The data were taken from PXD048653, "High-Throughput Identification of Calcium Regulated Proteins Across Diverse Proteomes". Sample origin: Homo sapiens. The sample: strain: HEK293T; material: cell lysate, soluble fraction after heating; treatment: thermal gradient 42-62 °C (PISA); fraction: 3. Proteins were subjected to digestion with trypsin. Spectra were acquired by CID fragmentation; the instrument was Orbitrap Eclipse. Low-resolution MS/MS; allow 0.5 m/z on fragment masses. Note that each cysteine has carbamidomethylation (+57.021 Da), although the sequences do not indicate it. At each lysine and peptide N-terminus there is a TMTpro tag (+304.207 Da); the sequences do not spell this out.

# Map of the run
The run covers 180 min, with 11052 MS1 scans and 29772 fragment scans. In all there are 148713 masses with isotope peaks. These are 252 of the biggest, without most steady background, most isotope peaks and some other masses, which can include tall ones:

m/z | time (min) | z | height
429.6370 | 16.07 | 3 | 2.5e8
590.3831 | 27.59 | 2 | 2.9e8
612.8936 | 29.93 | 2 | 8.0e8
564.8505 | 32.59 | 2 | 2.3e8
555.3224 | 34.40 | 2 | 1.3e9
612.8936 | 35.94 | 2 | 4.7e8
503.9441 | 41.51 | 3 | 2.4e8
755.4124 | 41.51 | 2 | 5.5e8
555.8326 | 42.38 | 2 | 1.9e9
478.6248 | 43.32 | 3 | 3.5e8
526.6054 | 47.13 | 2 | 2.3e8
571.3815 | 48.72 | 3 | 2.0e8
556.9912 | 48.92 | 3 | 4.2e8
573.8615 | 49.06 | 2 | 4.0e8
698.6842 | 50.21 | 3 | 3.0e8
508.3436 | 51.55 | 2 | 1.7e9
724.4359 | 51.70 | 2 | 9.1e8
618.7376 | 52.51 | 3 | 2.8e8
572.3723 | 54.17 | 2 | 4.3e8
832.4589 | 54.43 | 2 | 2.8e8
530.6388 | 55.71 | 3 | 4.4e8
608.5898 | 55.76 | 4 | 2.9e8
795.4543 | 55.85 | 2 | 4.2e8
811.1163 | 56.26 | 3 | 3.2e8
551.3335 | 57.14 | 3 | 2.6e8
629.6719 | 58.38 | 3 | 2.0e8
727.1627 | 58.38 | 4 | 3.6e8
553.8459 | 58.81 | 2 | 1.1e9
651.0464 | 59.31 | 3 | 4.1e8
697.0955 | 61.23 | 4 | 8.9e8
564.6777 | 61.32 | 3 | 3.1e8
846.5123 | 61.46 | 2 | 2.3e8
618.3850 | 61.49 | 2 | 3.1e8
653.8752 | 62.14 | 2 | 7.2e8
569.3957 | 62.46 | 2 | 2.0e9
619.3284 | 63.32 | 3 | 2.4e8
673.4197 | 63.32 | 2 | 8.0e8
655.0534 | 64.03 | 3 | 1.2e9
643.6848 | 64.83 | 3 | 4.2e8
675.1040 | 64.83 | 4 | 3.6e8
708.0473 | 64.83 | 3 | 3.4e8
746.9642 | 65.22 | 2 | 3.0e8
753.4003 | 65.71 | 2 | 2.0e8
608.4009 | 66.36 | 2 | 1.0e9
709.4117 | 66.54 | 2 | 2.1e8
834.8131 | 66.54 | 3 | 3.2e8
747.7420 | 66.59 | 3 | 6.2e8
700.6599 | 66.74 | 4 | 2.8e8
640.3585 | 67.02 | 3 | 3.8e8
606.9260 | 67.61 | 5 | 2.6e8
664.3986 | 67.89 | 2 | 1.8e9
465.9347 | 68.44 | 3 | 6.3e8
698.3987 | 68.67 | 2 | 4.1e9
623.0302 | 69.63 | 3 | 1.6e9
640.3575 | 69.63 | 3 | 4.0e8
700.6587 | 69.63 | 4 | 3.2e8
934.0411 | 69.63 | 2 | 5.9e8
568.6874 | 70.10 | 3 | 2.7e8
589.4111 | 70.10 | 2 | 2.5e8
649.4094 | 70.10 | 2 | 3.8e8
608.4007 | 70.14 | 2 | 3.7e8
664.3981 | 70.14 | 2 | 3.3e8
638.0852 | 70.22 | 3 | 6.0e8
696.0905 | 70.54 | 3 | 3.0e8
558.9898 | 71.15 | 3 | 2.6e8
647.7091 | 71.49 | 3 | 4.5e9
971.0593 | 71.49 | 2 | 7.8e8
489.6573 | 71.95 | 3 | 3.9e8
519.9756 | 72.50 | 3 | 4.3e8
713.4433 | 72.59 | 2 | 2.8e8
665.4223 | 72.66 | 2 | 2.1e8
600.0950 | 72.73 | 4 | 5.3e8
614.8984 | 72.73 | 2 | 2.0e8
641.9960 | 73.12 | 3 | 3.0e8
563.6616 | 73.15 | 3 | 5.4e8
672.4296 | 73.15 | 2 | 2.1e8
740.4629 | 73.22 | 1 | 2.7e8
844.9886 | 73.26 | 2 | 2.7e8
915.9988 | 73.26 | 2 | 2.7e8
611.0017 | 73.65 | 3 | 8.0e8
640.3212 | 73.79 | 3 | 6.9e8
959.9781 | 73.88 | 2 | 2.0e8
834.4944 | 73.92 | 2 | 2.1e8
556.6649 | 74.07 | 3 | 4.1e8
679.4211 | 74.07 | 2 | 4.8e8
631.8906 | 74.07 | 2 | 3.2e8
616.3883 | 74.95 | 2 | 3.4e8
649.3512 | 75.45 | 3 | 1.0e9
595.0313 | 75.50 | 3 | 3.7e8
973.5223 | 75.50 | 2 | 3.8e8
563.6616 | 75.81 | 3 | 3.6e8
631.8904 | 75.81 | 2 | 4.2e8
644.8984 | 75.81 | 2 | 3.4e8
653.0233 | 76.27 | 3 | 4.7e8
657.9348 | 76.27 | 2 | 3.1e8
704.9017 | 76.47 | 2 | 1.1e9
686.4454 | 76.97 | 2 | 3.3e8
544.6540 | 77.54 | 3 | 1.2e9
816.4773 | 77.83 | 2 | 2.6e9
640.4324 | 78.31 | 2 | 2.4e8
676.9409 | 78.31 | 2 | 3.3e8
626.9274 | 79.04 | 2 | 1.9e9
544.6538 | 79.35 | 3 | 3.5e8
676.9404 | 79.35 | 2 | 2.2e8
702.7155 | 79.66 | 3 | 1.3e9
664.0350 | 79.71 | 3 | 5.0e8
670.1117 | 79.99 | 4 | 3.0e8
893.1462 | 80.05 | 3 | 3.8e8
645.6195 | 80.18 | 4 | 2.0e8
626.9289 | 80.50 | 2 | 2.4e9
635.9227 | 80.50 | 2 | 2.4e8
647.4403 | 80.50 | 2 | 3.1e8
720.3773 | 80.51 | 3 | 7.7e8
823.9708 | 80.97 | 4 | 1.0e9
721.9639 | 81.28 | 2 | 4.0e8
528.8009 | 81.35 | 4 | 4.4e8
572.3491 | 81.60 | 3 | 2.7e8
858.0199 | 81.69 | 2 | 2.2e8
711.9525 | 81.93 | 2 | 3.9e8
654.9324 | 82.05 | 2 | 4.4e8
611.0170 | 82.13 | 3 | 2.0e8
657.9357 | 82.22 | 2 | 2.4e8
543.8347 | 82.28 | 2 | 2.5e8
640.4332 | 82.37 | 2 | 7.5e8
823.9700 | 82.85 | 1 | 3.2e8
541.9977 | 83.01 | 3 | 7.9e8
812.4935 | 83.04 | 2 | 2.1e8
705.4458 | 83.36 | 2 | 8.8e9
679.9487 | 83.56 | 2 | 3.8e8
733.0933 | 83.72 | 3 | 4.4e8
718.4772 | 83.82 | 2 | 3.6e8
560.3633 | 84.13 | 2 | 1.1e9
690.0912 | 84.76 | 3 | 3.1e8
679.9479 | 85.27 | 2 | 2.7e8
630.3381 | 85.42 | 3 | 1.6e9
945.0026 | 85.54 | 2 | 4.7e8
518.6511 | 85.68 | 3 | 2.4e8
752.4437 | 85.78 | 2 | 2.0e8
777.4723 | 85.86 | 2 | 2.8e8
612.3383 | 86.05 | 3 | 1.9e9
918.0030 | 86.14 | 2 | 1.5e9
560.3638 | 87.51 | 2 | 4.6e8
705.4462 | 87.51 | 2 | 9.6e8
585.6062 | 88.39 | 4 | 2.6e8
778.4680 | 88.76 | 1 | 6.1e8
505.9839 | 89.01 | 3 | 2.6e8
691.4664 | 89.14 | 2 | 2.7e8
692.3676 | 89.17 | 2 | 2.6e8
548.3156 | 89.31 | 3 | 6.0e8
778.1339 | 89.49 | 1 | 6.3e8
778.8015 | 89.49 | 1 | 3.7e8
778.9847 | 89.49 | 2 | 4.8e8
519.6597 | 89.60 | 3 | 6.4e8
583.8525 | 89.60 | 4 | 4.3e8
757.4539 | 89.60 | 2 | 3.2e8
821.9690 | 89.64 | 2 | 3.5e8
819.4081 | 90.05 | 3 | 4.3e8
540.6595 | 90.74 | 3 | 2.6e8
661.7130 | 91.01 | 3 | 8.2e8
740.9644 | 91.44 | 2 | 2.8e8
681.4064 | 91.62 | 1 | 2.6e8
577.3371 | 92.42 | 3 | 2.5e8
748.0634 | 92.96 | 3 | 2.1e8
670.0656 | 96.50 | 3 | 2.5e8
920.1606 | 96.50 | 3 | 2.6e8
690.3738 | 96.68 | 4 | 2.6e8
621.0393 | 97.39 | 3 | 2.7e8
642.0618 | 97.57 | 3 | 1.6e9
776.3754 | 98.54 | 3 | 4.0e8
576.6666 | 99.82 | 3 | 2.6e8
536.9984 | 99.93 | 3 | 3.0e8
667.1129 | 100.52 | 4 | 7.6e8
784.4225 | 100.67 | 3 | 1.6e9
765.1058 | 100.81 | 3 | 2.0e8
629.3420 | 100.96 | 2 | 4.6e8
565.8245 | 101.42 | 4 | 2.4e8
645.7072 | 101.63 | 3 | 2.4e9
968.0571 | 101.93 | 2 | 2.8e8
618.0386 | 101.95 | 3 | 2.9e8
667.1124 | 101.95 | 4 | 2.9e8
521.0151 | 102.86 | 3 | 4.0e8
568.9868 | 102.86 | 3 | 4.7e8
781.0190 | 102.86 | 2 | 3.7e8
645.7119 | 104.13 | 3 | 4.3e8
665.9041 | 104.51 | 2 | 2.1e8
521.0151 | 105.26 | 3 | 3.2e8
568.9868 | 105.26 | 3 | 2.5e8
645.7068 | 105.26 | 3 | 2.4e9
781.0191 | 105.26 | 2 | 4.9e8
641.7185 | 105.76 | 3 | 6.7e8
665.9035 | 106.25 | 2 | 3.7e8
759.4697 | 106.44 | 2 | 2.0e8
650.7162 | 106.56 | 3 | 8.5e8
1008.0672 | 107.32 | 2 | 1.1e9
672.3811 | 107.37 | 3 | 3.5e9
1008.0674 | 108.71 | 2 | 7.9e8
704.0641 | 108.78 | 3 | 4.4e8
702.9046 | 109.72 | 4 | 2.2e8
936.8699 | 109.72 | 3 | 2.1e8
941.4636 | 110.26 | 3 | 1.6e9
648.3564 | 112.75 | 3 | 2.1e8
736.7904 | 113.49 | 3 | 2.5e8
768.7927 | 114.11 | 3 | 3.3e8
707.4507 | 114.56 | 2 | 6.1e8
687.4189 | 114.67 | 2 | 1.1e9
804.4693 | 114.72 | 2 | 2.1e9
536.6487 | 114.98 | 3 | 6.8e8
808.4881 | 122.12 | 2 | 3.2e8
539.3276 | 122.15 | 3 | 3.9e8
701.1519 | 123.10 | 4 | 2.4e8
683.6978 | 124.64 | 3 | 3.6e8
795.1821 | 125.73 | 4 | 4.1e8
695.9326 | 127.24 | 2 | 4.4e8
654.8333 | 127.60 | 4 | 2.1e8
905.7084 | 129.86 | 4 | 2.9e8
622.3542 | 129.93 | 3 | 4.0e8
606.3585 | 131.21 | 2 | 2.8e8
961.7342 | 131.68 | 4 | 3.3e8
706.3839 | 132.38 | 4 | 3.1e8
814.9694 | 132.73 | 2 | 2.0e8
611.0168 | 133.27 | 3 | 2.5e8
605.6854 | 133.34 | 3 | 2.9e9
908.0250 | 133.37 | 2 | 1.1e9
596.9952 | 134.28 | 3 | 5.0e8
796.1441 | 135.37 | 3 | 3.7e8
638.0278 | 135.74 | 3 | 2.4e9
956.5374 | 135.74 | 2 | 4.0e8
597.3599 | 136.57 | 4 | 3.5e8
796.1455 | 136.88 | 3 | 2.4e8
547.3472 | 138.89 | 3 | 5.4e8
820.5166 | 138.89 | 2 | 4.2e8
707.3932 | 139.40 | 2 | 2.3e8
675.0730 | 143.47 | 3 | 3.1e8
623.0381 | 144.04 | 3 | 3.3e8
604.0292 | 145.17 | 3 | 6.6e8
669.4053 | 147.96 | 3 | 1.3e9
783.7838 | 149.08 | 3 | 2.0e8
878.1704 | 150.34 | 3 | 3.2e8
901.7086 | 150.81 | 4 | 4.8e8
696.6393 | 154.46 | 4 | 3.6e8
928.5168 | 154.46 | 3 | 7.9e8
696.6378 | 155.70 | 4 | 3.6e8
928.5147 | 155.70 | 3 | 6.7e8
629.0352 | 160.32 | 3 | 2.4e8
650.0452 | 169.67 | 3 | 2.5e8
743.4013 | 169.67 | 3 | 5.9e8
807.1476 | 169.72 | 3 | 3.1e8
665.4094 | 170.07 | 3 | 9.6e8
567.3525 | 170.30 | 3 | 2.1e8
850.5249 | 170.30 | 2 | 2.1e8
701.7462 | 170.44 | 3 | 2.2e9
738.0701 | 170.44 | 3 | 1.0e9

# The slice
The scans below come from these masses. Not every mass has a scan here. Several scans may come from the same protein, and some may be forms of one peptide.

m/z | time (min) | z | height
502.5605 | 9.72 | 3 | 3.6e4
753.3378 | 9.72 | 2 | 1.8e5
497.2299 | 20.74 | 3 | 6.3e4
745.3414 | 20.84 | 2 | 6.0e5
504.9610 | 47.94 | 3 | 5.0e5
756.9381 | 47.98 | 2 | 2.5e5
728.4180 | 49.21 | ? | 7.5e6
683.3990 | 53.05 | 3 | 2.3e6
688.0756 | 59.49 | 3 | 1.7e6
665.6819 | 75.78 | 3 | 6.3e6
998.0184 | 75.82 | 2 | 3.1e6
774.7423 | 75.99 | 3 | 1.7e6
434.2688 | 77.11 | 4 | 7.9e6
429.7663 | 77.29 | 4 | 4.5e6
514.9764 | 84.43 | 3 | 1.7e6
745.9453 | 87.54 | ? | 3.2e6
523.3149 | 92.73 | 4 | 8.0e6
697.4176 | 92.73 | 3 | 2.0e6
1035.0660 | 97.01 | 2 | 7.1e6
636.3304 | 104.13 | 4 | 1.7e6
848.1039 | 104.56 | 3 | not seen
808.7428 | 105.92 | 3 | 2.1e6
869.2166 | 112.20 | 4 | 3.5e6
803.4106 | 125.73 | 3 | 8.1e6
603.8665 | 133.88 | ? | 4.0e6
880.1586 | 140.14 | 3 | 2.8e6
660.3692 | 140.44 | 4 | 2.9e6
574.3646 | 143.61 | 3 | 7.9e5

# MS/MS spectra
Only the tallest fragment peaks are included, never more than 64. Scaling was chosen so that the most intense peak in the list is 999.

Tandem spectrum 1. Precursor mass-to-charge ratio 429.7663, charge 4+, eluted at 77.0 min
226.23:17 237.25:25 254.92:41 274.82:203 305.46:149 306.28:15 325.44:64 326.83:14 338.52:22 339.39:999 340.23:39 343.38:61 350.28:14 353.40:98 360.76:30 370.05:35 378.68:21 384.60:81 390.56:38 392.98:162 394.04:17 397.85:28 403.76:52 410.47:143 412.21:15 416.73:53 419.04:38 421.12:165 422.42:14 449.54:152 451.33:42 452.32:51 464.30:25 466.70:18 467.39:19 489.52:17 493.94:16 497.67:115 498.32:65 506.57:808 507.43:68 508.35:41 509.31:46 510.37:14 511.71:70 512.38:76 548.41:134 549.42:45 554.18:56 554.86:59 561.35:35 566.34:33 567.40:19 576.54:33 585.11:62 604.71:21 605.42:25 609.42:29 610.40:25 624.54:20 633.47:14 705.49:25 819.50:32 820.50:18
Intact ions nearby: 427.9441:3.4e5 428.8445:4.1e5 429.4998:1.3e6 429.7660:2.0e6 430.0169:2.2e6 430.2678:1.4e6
Peak identities: nothing assigned
Sequence: no peptide assigned

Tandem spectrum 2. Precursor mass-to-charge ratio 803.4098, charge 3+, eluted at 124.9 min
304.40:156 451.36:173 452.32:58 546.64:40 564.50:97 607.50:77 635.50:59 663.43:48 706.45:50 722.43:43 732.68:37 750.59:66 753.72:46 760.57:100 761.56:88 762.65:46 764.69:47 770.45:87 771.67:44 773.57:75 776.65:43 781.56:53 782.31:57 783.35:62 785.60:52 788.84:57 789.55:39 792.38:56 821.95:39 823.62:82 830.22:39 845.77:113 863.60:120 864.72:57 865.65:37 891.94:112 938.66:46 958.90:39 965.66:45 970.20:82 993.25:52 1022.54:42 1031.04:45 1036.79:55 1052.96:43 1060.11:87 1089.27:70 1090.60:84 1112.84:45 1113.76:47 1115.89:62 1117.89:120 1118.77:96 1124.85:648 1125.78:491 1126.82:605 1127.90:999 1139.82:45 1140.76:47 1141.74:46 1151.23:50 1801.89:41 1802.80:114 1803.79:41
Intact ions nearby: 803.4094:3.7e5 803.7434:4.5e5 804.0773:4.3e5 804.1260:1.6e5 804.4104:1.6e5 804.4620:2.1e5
Peak identities: 607.50 y2, 304.40 y2 2+, 965.66 y5, 764.69 y10 2+, 830.22 y11 2+, 958.90 y14 2+, 663.43 b4, 750.59 b5, 938.66 b7, 1801.89 b14, 1117.89 b15 2+, 732.68 b5-H2O, 863.60 b6-H2O, 635.50 a4, 864.72 b6-H2O isotope
Sequence: GMGLSMGTMICGWDKR, very high
Source protein: Proteasome subunit beta type-5 (PSMB5, P28074)

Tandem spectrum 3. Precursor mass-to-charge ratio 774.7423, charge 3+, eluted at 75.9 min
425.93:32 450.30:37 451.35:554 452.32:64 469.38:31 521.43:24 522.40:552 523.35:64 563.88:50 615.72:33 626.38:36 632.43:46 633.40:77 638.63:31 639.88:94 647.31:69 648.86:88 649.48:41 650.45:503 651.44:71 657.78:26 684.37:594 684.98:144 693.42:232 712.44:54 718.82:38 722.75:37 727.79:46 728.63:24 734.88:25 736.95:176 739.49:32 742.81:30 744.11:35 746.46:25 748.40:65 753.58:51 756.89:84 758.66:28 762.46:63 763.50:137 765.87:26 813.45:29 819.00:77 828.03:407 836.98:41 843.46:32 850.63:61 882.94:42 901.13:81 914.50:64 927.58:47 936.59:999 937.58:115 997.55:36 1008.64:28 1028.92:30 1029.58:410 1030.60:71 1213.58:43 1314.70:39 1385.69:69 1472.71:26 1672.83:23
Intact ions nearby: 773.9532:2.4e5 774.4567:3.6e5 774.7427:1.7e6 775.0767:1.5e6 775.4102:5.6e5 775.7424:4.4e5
Peak identities: 451.35 y1, 522.40 y2, 650.45 y3, 763.50 y4, 850.63 y5, 425.93 y5 2+, 937.58 y6, 469.38 y6 2+, 1008.64 y7, 647.31 y10 2+, 712.44 b3, 813.45 b4, 914.50 b5, 1029.58 b6, 1213.58 b8, 1314.70 b9, 657.78 b9 2+, 1385.69 b10, 693.42 b10 2+, 1472.71 b11, 736.95 b11 2+, 1672.83 b13, 836.98 b13 2+, 901.13 b14 2+, 632.43 y3-H2O, 633.40 y3-NH3, 648.86 b9-H2O 2+, 828.03 b13-H2O 2+, 684.37 a3, 523.35 y2 isotope, 651.44 y3 isotope, 1030.60 b6 isotope
Sequence: FMETTDPSTASSLQAK, very high
Source protein: Dystonin (DST, Q03001)

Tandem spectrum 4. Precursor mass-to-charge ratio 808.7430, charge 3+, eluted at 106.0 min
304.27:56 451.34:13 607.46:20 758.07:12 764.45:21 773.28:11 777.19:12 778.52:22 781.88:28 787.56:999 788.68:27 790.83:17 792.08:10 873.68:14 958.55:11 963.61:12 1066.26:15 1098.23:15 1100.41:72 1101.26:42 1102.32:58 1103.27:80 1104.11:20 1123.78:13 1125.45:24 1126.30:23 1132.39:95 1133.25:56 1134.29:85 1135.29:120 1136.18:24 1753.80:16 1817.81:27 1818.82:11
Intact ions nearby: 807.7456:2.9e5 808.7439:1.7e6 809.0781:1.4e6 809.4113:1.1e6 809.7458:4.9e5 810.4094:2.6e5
Compared with scan 2, this peptide measures about 16.00 Da heavier. Shared peaks include that scan's y2, y2 2+ and y10 2+. Shifted by that mass: that scan's b14 to 1817.81.
Peak identities: 607.46 y2, 304.27 y2 2+, 764.45 y10 2+, 1817.81 b14, 1818.82 b14 isotope
Sequence: GM(ox)GLSMGTMICGWDKR, moderate; alternatively GMGLSM(ox)GTMICGWDKR, very low
The doubt is over which residue is modified.
Source protein: Proteasome subunit beta type-5 (PSMB5, P28074)

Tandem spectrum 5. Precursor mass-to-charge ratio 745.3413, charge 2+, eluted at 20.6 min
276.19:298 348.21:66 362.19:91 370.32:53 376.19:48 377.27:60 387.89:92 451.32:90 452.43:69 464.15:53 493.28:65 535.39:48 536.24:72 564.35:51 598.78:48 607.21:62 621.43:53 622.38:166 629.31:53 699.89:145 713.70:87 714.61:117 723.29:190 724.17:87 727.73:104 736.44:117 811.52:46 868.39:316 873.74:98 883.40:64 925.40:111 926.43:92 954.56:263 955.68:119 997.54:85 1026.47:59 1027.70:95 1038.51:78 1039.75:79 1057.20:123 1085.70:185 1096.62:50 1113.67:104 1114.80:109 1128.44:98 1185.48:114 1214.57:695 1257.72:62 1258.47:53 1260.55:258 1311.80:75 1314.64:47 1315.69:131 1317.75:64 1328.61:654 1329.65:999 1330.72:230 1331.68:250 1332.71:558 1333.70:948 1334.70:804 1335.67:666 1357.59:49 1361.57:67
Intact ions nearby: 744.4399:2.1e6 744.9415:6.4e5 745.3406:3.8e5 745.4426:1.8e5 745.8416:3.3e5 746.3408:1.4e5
Peak identities: 276.19 y2, 536.24 y4, 607.21 y5, 868.39 y7, 997.54 y8, 1128.44 y9, 362.19 b1, 493.28 b2, 622.38 b3, 723.29 b4, 883.40 b5, 954.56 b6, 1085.70 b7, 1214.57 b8, 1315.69 b9, 736.44 p-H2O 2+, 724.17 b4 isotope, 955.68 b6 isotope
Sequence: GMETCAMETR, very high
Source protein: Cleavage stimulation factor subunit 2 tau variant (CSTF2T, Q9H0L4)

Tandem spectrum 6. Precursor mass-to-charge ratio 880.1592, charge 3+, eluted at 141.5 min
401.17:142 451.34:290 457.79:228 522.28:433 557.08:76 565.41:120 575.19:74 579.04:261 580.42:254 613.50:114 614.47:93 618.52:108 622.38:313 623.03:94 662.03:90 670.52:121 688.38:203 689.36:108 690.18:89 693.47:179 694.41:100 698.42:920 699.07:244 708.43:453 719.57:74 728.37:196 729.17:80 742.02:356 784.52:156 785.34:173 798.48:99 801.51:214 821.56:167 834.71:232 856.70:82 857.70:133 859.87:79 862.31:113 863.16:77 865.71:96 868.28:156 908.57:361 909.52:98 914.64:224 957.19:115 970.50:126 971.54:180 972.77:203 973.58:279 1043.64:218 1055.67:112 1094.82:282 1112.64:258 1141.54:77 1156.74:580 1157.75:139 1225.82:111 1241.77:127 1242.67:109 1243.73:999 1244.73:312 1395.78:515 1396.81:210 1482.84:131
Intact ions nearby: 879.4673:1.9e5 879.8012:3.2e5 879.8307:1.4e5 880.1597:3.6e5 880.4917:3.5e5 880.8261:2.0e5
Peak identities: 451.34 y1, 580.42 y2, 708.43 y3, 821.56 y4, 908.57 y5, 1055.67 y6, 1112.64 y7, 557.08 y7 2+, 1241.77 y8, 1395.78 y10, 698.42 y10 2+, 1482.84 y11, 742.02 y11 2+, 798.48 y12 2+, 688.38 b4, 801.51 b5, 914.64 b6, 1043.64 b7, 1156.74 b8, 1243.73 b9, 622.38 b9 2+, 1094.82 b18 2+, 784.52 b5-NH3, 613.50 b9-H2O 2+, 662.03 b10-H2O 2+, 957.19 b16-H2O 2+, 689.36 b4 isotope, 1157.75 b8 isotope, 1242.67 y8 isotope, 1244.73 b9 isotope, 1396.81 y10 isotope
Sequence: TGPQLLELSPGEGFSIQEK, very high
Source protein: Dystonin (DST, Q03001)

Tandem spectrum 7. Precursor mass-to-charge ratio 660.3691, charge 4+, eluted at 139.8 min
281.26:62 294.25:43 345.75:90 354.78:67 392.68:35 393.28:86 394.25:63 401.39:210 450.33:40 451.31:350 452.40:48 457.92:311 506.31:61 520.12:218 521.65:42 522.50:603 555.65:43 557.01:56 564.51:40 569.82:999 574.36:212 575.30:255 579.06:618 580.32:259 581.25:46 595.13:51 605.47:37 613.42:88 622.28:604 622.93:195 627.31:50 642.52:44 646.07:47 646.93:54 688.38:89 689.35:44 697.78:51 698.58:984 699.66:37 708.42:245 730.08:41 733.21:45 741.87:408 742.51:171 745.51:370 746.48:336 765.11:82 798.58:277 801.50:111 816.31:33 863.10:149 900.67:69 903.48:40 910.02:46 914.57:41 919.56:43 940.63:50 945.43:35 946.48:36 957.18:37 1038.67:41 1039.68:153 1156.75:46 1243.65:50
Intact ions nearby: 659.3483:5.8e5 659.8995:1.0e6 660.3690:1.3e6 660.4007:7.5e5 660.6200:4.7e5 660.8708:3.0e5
The same neutral mass as scan 6, at another charge, but 2 min earlier. Shared peaks include that scan's b9, b9 2+, y1, y2, y3, y10 2+, y11 2+ and y12 2+.
Peak identities: 451.31 y1, 580.32 y2, 708.42 y3, 354.78 y3 2+, 698.58 y10 2+, 741.87 y11 2+, 798.58 y12 2+, 863.10 y13 2+, 919.56 y14 2+, 688.38 b4, 801.50 b5, 401.39 b5 2+, 914.57 b6, 457.92 b6 2+, 522.50 b7 2+, 1156.75 b8, 579.06 b8 2+, 1243.65 b9, 622.28 b9 2+, 613.42 b9-H2O 2+, 452.40 y1 isotope, 581.25 y2 isotope
Sequence: TGPQLLELSPGEGFSIQEK, very high
Source protein: Dystonin (DST, Q03001)

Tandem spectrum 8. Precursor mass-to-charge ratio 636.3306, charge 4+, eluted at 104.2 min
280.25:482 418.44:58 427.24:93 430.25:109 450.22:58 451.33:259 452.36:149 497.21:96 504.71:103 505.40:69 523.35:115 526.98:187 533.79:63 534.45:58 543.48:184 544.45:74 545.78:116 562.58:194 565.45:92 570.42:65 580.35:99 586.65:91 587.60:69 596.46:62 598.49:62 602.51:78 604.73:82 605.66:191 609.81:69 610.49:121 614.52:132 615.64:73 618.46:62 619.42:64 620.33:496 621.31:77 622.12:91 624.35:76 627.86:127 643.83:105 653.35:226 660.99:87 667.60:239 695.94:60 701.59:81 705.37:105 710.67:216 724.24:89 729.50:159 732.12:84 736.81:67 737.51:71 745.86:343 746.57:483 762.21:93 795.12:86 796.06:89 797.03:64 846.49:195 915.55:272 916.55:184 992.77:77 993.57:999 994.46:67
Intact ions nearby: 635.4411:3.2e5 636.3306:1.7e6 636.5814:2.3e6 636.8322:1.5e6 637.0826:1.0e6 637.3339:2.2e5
Peak identities: 430.25 y4, 543.48 y5, 614.52 y6, 729.50 y7, 915.55 y9, 526.98 y10 2+, 418.44 b1, 565.45 b2, 710.67 b9 2+, 745.86 b10 2+, 605.66 b13 3+, 667.60 b15 3+, 705.37 b16 3+, 596.46 y6-H2O, 562.58 y11 2+ or b12 3+, 544.45 y5 isotope, 916.55 y9 isotope
Sequence: LFDRGDFYTAHGEDALLAAR, very high
Source protein: DNA mismatch repair protein Msh2 (MSH2, P43246)

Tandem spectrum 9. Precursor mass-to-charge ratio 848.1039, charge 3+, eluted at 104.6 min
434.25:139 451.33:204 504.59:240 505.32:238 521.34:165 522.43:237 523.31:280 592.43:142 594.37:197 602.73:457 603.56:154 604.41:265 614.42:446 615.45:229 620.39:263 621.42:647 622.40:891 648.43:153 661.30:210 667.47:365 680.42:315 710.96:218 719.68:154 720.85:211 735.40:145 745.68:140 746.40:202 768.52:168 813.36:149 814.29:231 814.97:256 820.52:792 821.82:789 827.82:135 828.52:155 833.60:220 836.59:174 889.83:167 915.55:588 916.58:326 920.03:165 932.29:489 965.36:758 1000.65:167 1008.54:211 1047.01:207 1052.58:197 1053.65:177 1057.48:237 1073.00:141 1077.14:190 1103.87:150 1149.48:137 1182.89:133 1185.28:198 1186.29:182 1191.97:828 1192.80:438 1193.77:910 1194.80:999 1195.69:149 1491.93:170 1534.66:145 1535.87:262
The same neutral mass as scan 8, at another charge and at about the same time. Shared peaks include scan 8's b15 3+, y6 and y9.
Peak identities: 614.42 y6, 915.55 y9, 1052.58 y10, 1534.66 y14, 932.29 y17 2+, 680.42 b3, 836.59 b4, 1008.54 b6, 814.29 b11 2+, 965.36 b14 2+, 1000.65 b15 2+, 667.47 b15 3+, 1057.48 b16 2+, 1149.48 b18 2+, 615.45 y6 isotope, 916.58 y9 isotope
Sequence: LFDRGDFYTAHGEDALLAAR, high
Source protein: DNA mismatch repair protein Msh2 (MSH2, P43246)

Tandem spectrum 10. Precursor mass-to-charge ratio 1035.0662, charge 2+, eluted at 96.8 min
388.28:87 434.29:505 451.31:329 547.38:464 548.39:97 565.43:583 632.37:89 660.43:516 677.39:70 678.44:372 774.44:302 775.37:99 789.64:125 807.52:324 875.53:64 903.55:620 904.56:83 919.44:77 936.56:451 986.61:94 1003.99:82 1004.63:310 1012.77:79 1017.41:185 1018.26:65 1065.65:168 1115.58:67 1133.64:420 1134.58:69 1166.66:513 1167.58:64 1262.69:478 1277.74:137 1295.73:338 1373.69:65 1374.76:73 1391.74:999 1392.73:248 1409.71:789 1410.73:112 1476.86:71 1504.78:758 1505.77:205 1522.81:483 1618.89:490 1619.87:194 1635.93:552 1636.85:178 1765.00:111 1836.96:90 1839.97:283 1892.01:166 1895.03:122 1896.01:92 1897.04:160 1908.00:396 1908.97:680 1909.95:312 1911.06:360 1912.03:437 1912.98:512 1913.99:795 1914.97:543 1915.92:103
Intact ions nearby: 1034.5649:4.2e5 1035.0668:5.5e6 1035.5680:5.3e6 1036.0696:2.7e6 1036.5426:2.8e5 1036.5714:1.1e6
Peak identities: 451.31 y1, 565.43 y2, 678.44 y3, 807.52 y4, 936.56 y5, 1065.65 y6, 1166.66 y7, 1295.73 y8, 1409.71 y9, 1522.81 y10, 1635.93 y11, 434.29 b1, 547.38 b2, 660.43 b3, 774.44 b4, 903.55 b5, 1004.63 b6, 1133.64 b7, 1262.69 b8, 1391.74 b9, 1504.78 b10, 1618.89 b11, 919.44 y5-NH3, 1277.74 y8-H2O, 986.61 b6-H2O, 1115.58 b7-H2O, 1373.69 b9-H2O, 1374.76 b9-NH3, 632.37 a3, 875.53 a5, 1476.86 a10, 775.37 b4 isotope, 904.56 b5 isotope, 1134.58 b7 isotope, 1167.58 y7 isotope, 1410.73 y9 isotope, 1619.87 b11 isotope, 1636.85 y11 isotope
Sequence: ELLNETEEEINK, very high
Source protein: Kinetochore protein NDC80 homolog (NDC80, O14777)

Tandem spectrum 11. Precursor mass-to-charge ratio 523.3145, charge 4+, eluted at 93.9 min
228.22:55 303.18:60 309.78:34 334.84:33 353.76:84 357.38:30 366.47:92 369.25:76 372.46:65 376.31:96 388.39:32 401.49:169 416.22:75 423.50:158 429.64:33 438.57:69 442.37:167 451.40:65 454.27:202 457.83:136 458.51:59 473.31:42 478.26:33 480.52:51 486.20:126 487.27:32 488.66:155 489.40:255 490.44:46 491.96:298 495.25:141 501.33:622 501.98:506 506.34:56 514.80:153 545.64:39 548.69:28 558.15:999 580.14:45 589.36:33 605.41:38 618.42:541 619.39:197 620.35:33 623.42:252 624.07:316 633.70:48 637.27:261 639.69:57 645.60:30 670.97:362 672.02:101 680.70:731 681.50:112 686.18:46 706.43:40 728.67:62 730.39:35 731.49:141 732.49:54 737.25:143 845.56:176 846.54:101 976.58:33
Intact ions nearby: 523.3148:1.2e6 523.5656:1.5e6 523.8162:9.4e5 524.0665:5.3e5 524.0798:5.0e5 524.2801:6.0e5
Peak identities: 369.25 y3, 401.49 y4 2+, 457.83 y5 2+, 501.33 y6 2+, 558.15 y7 2+, 623.42 y8 2+, 680.70 y9 2+, 454.27 y9 3+, 737.25 y10 2+, 491.96 y10 3+, 376.31 b1, 489.40 b2, 618.42 b3, 731.49 b4, 845.56 b5, 423.50 b5 2+, 976.58 b6, 488.66 b6 2+, 645.60 b9 2+, 366.47 b4 2+ or y7-H2O 3+, 490.44 b2 isotope, 619.39 b3 isotope, 732.49 b4 isotope, 846.54 b5 isotope
Sequence: ALELNMLSLKGHR, very high
Source protein: Phosphoserine aminotransferase (PSAT1, Q9Y617)

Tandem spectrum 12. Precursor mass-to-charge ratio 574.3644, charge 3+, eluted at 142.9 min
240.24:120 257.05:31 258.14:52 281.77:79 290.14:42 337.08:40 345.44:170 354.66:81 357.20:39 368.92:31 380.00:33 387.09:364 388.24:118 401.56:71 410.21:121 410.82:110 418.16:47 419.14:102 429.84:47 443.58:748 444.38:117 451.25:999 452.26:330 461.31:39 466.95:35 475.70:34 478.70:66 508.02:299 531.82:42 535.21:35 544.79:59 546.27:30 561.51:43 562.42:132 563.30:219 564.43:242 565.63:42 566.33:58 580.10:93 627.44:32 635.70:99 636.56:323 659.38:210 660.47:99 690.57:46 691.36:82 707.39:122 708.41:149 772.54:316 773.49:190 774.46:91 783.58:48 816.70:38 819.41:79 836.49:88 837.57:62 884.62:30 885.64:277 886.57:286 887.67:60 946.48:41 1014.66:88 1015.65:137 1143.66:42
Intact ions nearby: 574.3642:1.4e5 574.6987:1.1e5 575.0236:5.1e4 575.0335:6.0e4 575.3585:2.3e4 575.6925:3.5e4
Peak identities: 451.25 y1, 290.14 y2 2+, 707.39 y3, 354.66 y3 2+, 836.49 y4, 419.14 y4 2+, 531.82 y6 2+, 659.38 b3, 772.54 b4, 387.09 b4 2+, 885.64 b5, 443.58 b5 2+, 1014.66 b6, 508.02 b6 2+, 635.70 b8 2+, 819.41 y4-NH3, 410.21 y4-NH3 2+ or y4-H2O 2+, 563.30 b7-H2O 2+ or b7-NH3 2+, 452.26 y1 isotope, 660.47 b3 isotope, 773.49 b4 isotope
Sequence: LLQLIEQQK, very high
Source protein: Spindle and centriole-associated protein 1 (SPICE1, Q8N0Z3)

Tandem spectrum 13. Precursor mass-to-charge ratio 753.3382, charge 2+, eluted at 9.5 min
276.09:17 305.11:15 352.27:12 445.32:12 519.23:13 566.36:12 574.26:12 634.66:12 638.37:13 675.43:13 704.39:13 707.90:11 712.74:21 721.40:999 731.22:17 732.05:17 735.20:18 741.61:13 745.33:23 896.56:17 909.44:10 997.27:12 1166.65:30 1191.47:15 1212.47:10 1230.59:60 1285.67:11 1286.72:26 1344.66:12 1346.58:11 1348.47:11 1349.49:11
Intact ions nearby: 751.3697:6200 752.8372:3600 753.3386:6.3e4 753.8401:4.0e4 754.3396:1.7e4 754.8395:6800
Peak identities: 1230.59 b8, 721.40 b4-H2O
Sequence: GM(ox)ETCAMETR, high
Source protein: Cleavage stimulation factor subunit 2 tau variant (CSTF2T, Q9H0L4)

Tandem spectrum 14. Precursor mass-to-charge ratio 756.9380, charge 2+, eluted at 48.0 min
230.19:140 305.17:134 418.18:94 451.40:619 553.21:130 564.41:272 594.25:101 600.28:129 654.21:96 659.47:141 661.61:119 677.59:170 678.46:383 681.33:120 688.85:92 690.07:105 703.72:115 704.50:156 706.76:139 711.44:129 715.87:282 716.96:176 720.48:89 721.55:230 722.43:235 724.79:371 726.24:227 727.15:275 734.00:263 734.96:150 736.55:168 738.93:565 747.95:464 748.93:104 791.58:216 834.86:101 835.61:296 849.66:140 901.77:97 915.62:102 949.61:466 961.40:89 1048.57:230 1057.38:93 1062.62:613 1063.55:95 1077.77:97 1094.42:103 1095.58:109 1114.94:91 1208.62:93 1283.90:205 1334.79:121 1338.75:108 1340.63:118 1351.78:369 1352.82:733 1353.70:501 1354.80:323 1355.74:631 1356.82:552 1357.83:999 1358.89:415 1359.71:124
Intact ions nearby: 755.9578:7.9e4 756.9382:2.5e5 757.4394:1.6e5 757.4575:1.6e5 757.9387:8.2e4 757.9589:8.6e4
Peak identities: 451.40 y1, 564.41 y2, 678.46 y3, 791.58 y4, 1048.57 y6, 594.25 b2, 722.43 b3, 835.61 b4, 949.61 b5, 1062.62 b6, 747.95 p-H2O 2+, 1063.55 b6 isotope
Sequence: CEQLNLK, very high
Source protein: Dystonin (DST, Q03001)

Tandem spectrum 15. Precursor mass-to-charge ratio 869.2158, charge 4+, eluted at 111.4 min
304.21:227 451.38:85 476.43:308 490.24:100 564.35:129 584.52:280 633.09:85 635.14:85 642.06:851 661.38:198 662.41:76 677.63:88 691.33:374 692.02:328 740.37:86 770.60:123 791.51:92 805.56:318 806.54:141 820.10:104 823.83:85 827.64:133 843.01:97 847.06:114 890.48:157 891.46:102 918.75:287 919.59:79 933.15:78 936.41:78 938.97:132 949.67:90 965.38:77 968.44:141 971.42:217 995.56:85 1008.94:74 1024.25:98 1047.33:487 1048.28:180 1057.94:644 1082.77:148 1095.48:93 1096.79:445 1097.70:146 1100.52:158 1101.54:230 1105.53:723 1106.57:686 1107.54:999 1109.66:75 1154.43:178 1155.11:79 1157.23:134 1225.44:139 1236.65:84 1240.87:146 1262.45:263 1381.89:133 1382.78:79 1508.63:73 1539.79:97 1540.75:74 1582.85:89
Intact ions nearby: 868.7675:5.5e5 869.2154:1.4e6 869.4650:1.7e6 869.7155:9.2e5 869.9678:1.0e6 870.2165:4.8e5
Peak identities: 304.21 y2, 661.38 y5, 936.41 y7, 1539.79 y10, 770.60 y10 2+, 820.10 y11 2+, 933.15 y13 2+, 1047.33 y15 2+, 1096.79 y16 2+, 1154.43 y17 2+, 1262.45 y19 2+, 1024.25 y21 3+, 476.43 b3 2+, 584.52 b5 2+, 642.06 b6 2+, 1381.89 b7, 691.33 b7 2+, 740.37 b8 2+, 805.56 b9 2+, 918.75 b11 2+, 968.44 b12 2+, 847.06 b15 3+, 1057.94 b20 3+, 662.41 y5 isotope, 1382.78 b7 isotope, 1540.75 y10 isotope
Sequence: VKDTDDVPMILVGNKCDLEDER, very high
Source protein: Ras-related protein Rap-1b (RAP1B, P61224) (or a close relative)

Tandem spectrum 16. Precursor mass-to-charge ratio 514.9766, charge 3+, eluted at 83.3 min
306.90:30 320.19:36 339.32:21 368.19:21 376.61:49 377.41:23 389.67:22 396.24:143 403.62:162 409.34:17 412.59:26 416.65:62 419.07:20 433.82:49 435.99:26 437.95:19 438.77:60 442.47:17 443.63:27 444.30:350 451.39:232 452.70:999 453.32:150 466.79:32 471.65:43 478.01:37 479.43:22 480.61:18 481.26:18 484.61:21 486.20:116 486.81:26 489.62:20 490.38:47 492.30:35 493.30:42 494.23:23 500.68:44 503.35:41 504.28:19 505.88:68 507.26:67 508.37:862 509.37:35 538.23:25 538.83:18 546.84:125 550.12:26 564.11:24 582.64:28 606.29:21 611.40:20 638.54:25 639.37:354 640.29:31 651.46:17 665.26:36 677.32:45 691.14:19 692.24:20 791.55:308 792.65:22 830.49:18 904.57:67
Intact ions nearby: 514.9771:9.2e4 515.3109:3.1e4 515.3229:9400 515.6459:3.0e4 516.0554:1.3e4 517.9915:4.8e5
Peak identities: 451.39 y1, 508.37 y2, 639.37 y3, 433.82 y5 2+, 493.30 b2, 791.55 b5, 396.24 b5 2+, 904.57 b6, 452.70 b6 2+, 546.84 b8 2+, 490.38 y2-H2O, 509.37 y2 isotope, 640.29 y3 isotope, 792.65 b5 isotope
Sequence: STIANLMGK, very high
Source protein: Dystonin (DST, Q03001)

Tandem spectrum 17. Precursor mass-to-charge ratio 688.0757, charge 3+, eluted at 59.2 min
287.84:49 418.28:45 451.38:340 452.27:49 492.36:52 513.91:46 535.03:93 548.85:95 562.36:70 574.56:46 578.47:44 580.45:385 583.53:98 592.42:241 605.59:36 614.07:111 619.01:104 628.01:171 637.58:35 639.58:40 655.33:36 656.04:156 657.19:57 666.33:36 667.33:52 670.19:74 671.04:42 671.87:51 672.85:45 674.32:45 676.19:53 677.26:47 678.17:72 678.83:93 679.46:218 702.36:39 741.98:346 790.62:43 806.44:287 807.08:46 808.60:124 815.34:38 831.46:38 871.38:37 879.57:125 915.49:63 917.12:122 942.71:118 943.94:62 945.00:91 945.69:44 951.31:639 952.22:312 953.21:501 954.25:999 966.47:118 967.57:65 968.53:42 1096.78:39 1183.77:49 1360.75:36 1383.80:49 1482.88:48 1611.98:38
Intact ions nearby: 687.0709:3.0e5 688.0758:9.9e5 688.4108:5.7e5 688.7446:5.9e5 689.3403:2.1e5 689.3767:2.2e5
Peak identities: 451.38 y1, 580.45 y2, 679.46 y3, 808.60 y4, 879.57 y5, 966.47 y6, 1360.75 y10, 418.28 b1, 574.56 b2, 287.84 b2 2+, 492.36 b6 2+, 1096.78 b7, 548.85 b7 2+, 1183.77 b8, 592.42 b8 2+, 628.01 b9 2+, 1383.80 b10, 1482.88 b11, 741.98 b11 2+, 1611.98 b12, 806.44 b12 2+, 562.36 y2-H2O, 583.53 b8-H2O 2+, 619.01 b9-H2O 2+, 452.27 y1 isotope, 967.57 y6 isotope
Sequence: LRQPPSISAEVEK, very high
Source protein: Dystonin (DST, Q03001)

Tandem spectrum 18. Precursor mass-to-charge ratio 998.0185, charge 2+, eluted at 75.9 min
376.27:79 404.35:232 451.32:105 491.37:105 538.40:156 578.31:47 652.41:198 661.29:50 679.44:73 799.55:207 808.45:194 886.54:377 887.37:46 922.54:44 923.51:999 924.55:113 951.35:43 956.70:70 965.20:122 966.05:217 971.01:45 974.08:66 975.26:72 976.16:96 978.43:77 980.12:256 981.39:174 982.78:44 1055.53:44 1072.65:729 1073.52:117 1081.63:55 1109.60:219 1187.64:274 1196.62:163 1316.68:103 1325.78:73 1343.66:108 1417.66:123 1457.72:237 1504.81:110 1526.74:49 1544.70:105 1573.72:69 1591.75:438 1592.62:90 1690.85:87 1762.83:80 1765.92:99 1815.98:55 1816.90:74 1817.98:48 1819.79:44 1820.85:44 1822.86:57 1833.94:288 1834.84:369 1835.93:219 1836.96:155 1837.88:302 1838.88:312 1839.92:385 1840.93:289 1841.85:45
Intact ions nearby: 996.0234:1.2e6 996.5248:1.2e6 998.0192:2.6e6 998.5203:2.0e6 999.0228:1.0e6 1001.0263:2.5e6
Peak identities: 451.32 y1, 538.40 y2, 652.41 y3, 799.55 y4, 886.54 y5, 1072.65 y6, 1187.64 y7, 1316.68 y8, 1417.66 y9, 1504.81 y10, 1591.75 y11, 404.35 b1, 491.37 b2, 578.31 b3, 679.44 b4, 808.45 b5, 923.51 b6, 1109.60 b7, 1196.62 b8, 1343.66 b9, 1457.72 b10, 1544.70 b11, 1055.53 y6-NH3, 1573.72 y11-H2O, 661.29 b4-H2O, 1325.78 b9-H2O, 1526.74 b11-H2O, 376.27 a1, 1081.63 a7, 887.37 y5 isotope, 924.55 b6 isotope, 1073.52 y6 isotope, 1592.62 y11 isotope
Sequence: VSSTEDWSFNSK, very high
Source protein: Beta-mannosidase (MANBA, O00462)

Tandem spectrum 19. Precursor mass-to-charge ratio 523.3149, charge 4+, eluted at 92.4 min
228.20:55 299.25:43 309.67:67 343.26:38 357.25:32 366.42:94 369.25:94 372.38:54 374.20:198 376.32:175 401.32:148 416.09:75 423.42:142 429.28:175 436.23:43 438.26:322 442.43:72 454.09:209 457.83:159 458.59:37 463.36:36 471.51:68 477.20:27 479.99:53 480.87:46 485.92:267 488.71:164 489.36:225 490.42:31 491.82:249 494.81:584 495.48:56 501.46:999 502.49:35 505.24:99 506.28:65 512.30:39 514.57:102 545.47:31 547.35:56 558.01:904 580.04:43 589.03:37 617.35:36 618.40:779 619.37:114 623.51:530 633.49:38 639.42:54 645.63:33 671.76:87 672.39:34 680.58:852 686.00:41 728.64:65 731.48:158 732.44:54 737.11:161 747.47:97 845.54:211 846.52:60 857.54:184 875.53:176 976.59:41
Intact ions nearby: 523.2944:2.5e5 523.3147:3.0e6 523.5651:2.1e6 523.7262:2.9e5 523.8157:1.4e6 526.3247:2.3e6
The same precursor as scan 11, but 2 min earlier. Recurring here: scan 11's y5 2+, y6 2+, y7 2+, y8 2+, y9 2+, y9 3+, y10 2+ and y10 3+.
Peak identities: 369.25 y3, 401.32 y4 2+, 457.83 y5 2+, 501.46 y6 2+, 558.01 y7 2+, 623.51 y8 2+, 680.58 y9 2+, 454.09 y9 3+, 737.11 y10 2+, 491.82 y10 3+, 376.32 b1, 489.36 b2, 618.40 b3, 731.48 b4, 845.54 b5, 423.42 b5 2+, 976.59 b6, 488.71 b6 2+, 545.47 b7 2+, 589.03 b8 2+, 366.42 b4 2+ or y7-H2O 3+, 490.42 b2 isotope, 619.37 b3 isotope, 732.44 b4 isotope, 846.52 b5 isotope
Sequence: ALELNMLSLKGHR, very high
Source protein: Phosphoserine aminotransferase (PSAT1, Q9Y617)

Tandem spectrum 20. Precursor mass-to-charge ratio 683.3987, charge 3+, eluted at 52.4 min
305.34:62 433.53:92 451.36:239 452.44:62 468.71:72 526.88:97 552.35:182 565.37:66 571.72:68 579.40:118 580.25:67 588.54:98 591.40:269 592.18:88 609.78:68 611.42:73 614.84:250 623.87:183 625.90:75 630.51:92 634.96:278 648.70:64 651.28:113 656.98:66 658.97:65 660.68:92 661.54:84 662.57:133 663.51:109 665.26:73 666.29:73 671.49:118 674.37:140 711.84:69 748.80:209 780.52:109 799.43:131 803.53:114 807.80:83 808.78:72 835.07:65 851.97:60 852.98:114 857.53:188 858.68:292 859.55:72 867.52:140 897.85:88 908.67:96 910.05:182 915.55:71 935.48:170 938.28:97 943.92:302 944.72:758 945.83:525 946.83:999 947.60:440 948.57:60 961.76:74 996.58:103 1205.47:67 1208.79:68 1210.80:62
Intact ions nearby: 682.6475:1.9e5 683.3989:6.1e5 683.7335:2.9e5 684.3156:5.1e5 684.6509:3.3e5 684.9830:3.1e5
Peak identities: 451.36 y1, 552.35 y2, 780.52 y4, 867.52 y5, 996.58 y6, 807.80 y8 2+, 526.88 b3 2+, 591.40 b4 2+, 634.96 b5 2+, 748.80 b7 2+, 625.90 b5-H2O 2+, 452.44 y1 isotope
Sequence: EKWESVETK, very high
Source protein: Dystonin (DST, Q03001)

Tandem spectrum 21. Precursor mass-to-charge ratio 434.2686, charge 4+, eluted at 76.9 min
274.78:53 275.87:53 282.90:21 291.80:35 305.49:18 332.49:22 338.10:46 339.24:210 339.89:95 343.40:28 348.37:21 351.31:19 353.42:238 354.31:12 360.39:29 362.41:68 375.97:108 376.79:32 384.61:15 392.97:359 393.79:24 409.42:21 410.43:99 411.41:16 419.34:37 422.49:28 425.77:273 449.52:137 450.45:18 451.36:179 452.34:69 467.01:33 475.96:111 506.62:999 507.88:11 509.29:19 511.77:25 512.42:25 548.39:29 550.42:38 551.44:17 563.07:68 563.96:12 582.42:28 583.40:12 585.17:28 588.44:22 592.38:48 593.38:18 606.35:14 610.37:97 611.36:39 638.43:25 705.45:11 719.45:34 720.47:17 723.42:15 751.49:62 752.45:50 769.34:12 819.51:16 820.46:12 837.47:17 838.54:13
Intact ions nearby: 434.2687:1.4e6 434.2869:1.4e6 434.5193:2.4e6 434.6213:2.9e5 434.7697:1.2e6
Peak identities: 451.36 y1, 548.39 y2, 392.97 y4 2+, 449.52 y5 2+, 506.62 y6 2+, 563.07 y7 2+, 375.97 y7 3+, 610.37 b3, 475.96 b6 2+, 592.38 b3-H2O, 410.43 b5-H2O 2+, 582.42 a3, 593.38 b3-H2O isotope, 611.36 b3 isotope
Sequence: FGTINIVHPK, very high
Source protein: Phosphoserine aminotransferase (PSAT1, Q9Y617)

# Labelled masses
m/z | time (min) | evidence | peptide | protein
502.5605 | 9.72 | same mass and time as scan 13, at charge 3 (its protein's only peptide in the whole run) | GM(ox)ETCAMETR | CSTF2T (rests on one peptide)
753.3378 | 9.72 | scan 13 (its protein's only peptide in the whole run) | GM(ox)ETCAMETR | CSTF2T (rests on one peptide)
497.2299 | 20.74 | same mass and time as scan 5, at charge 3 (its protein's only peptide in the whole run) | GMETCAMETR | CSTF2T (rests on one peptide)
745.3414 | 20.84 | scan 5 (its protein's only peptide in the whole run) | GMETCAMETR | CSTF2T (rests on one peptide)
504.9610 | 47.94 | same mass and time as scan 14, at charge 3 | CEQLNLK | DST
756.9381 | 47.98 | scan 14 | CEQLNLK | DST
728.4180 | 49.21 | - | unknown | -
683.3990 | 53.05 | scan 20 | EKWESVETK | DST
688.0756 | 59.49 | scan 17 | LRQPPSISAEVEK | DST
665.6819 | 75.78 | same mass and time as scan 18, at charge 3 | VSSTEDWSFNSK | MANBA
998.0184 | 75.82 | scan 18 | VSSTEDWSFNSK | MANBA
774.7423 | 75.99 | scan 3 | FMETTDPSTASSLQAK | DST
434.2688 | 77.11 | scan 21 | FGTINIVHPK | PSAT1
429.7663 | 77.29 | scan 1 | unknown | -
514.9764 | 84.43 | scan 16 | STIANLMGK | DST
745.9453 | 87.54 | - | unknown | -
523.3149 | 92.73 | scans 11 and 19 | ALELNMLSLKGHR | PSAT1
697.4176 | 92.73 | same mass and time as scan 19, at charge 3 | ALELNMLSLKGHR | PSAT1
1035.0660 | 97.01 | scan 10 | ELLNETEEEINK | NDC80
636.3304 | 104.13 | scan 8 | LFDRGDFYTAHGEDALLAAR | MSH2
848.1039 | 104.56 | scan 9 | LFDRGDFYTAHGEDALLAAR | MSH2
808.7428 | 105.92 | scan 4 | GM(ox)GLSMGTMICGWDKR (site uncertain) | PSMB5
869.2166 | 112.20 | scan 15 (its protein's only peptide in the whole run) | VKDTDDVPMILVGNKCDLEDER | RAP1B (or a close relative) (rests on one peptide)
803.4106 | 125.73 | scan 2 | GMGLSMGTMICGWDKR | PSMB5
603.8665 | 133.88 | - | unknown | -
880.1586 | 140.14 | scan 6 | TGPQLLELSPGEGFSIQEK | DST
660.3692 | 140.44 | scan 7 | TGPQLLELSPGEGFSIQEK | DST
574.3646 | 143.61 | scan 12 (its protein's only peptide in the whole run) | LLQLIEQQK | SPICE1 (rests on one peptide)

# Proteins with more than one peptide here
- Scans 3, 6, 7, 14, 16, 17 and 20: 6 peptides of Dystonin (DST, Q03001). These scans cover residues 862-870, 3737-3743, 4224-4239, 6000-6018, 6068-6080 and 6574-6582 of its 7570 residues.
- Scans 11, 19 and 21: 2 peptides of Phosphoserine aminotransferase (PSAT1, Q9Y617). These scans cover residues 118-127 and 324-336 of its 370 residues.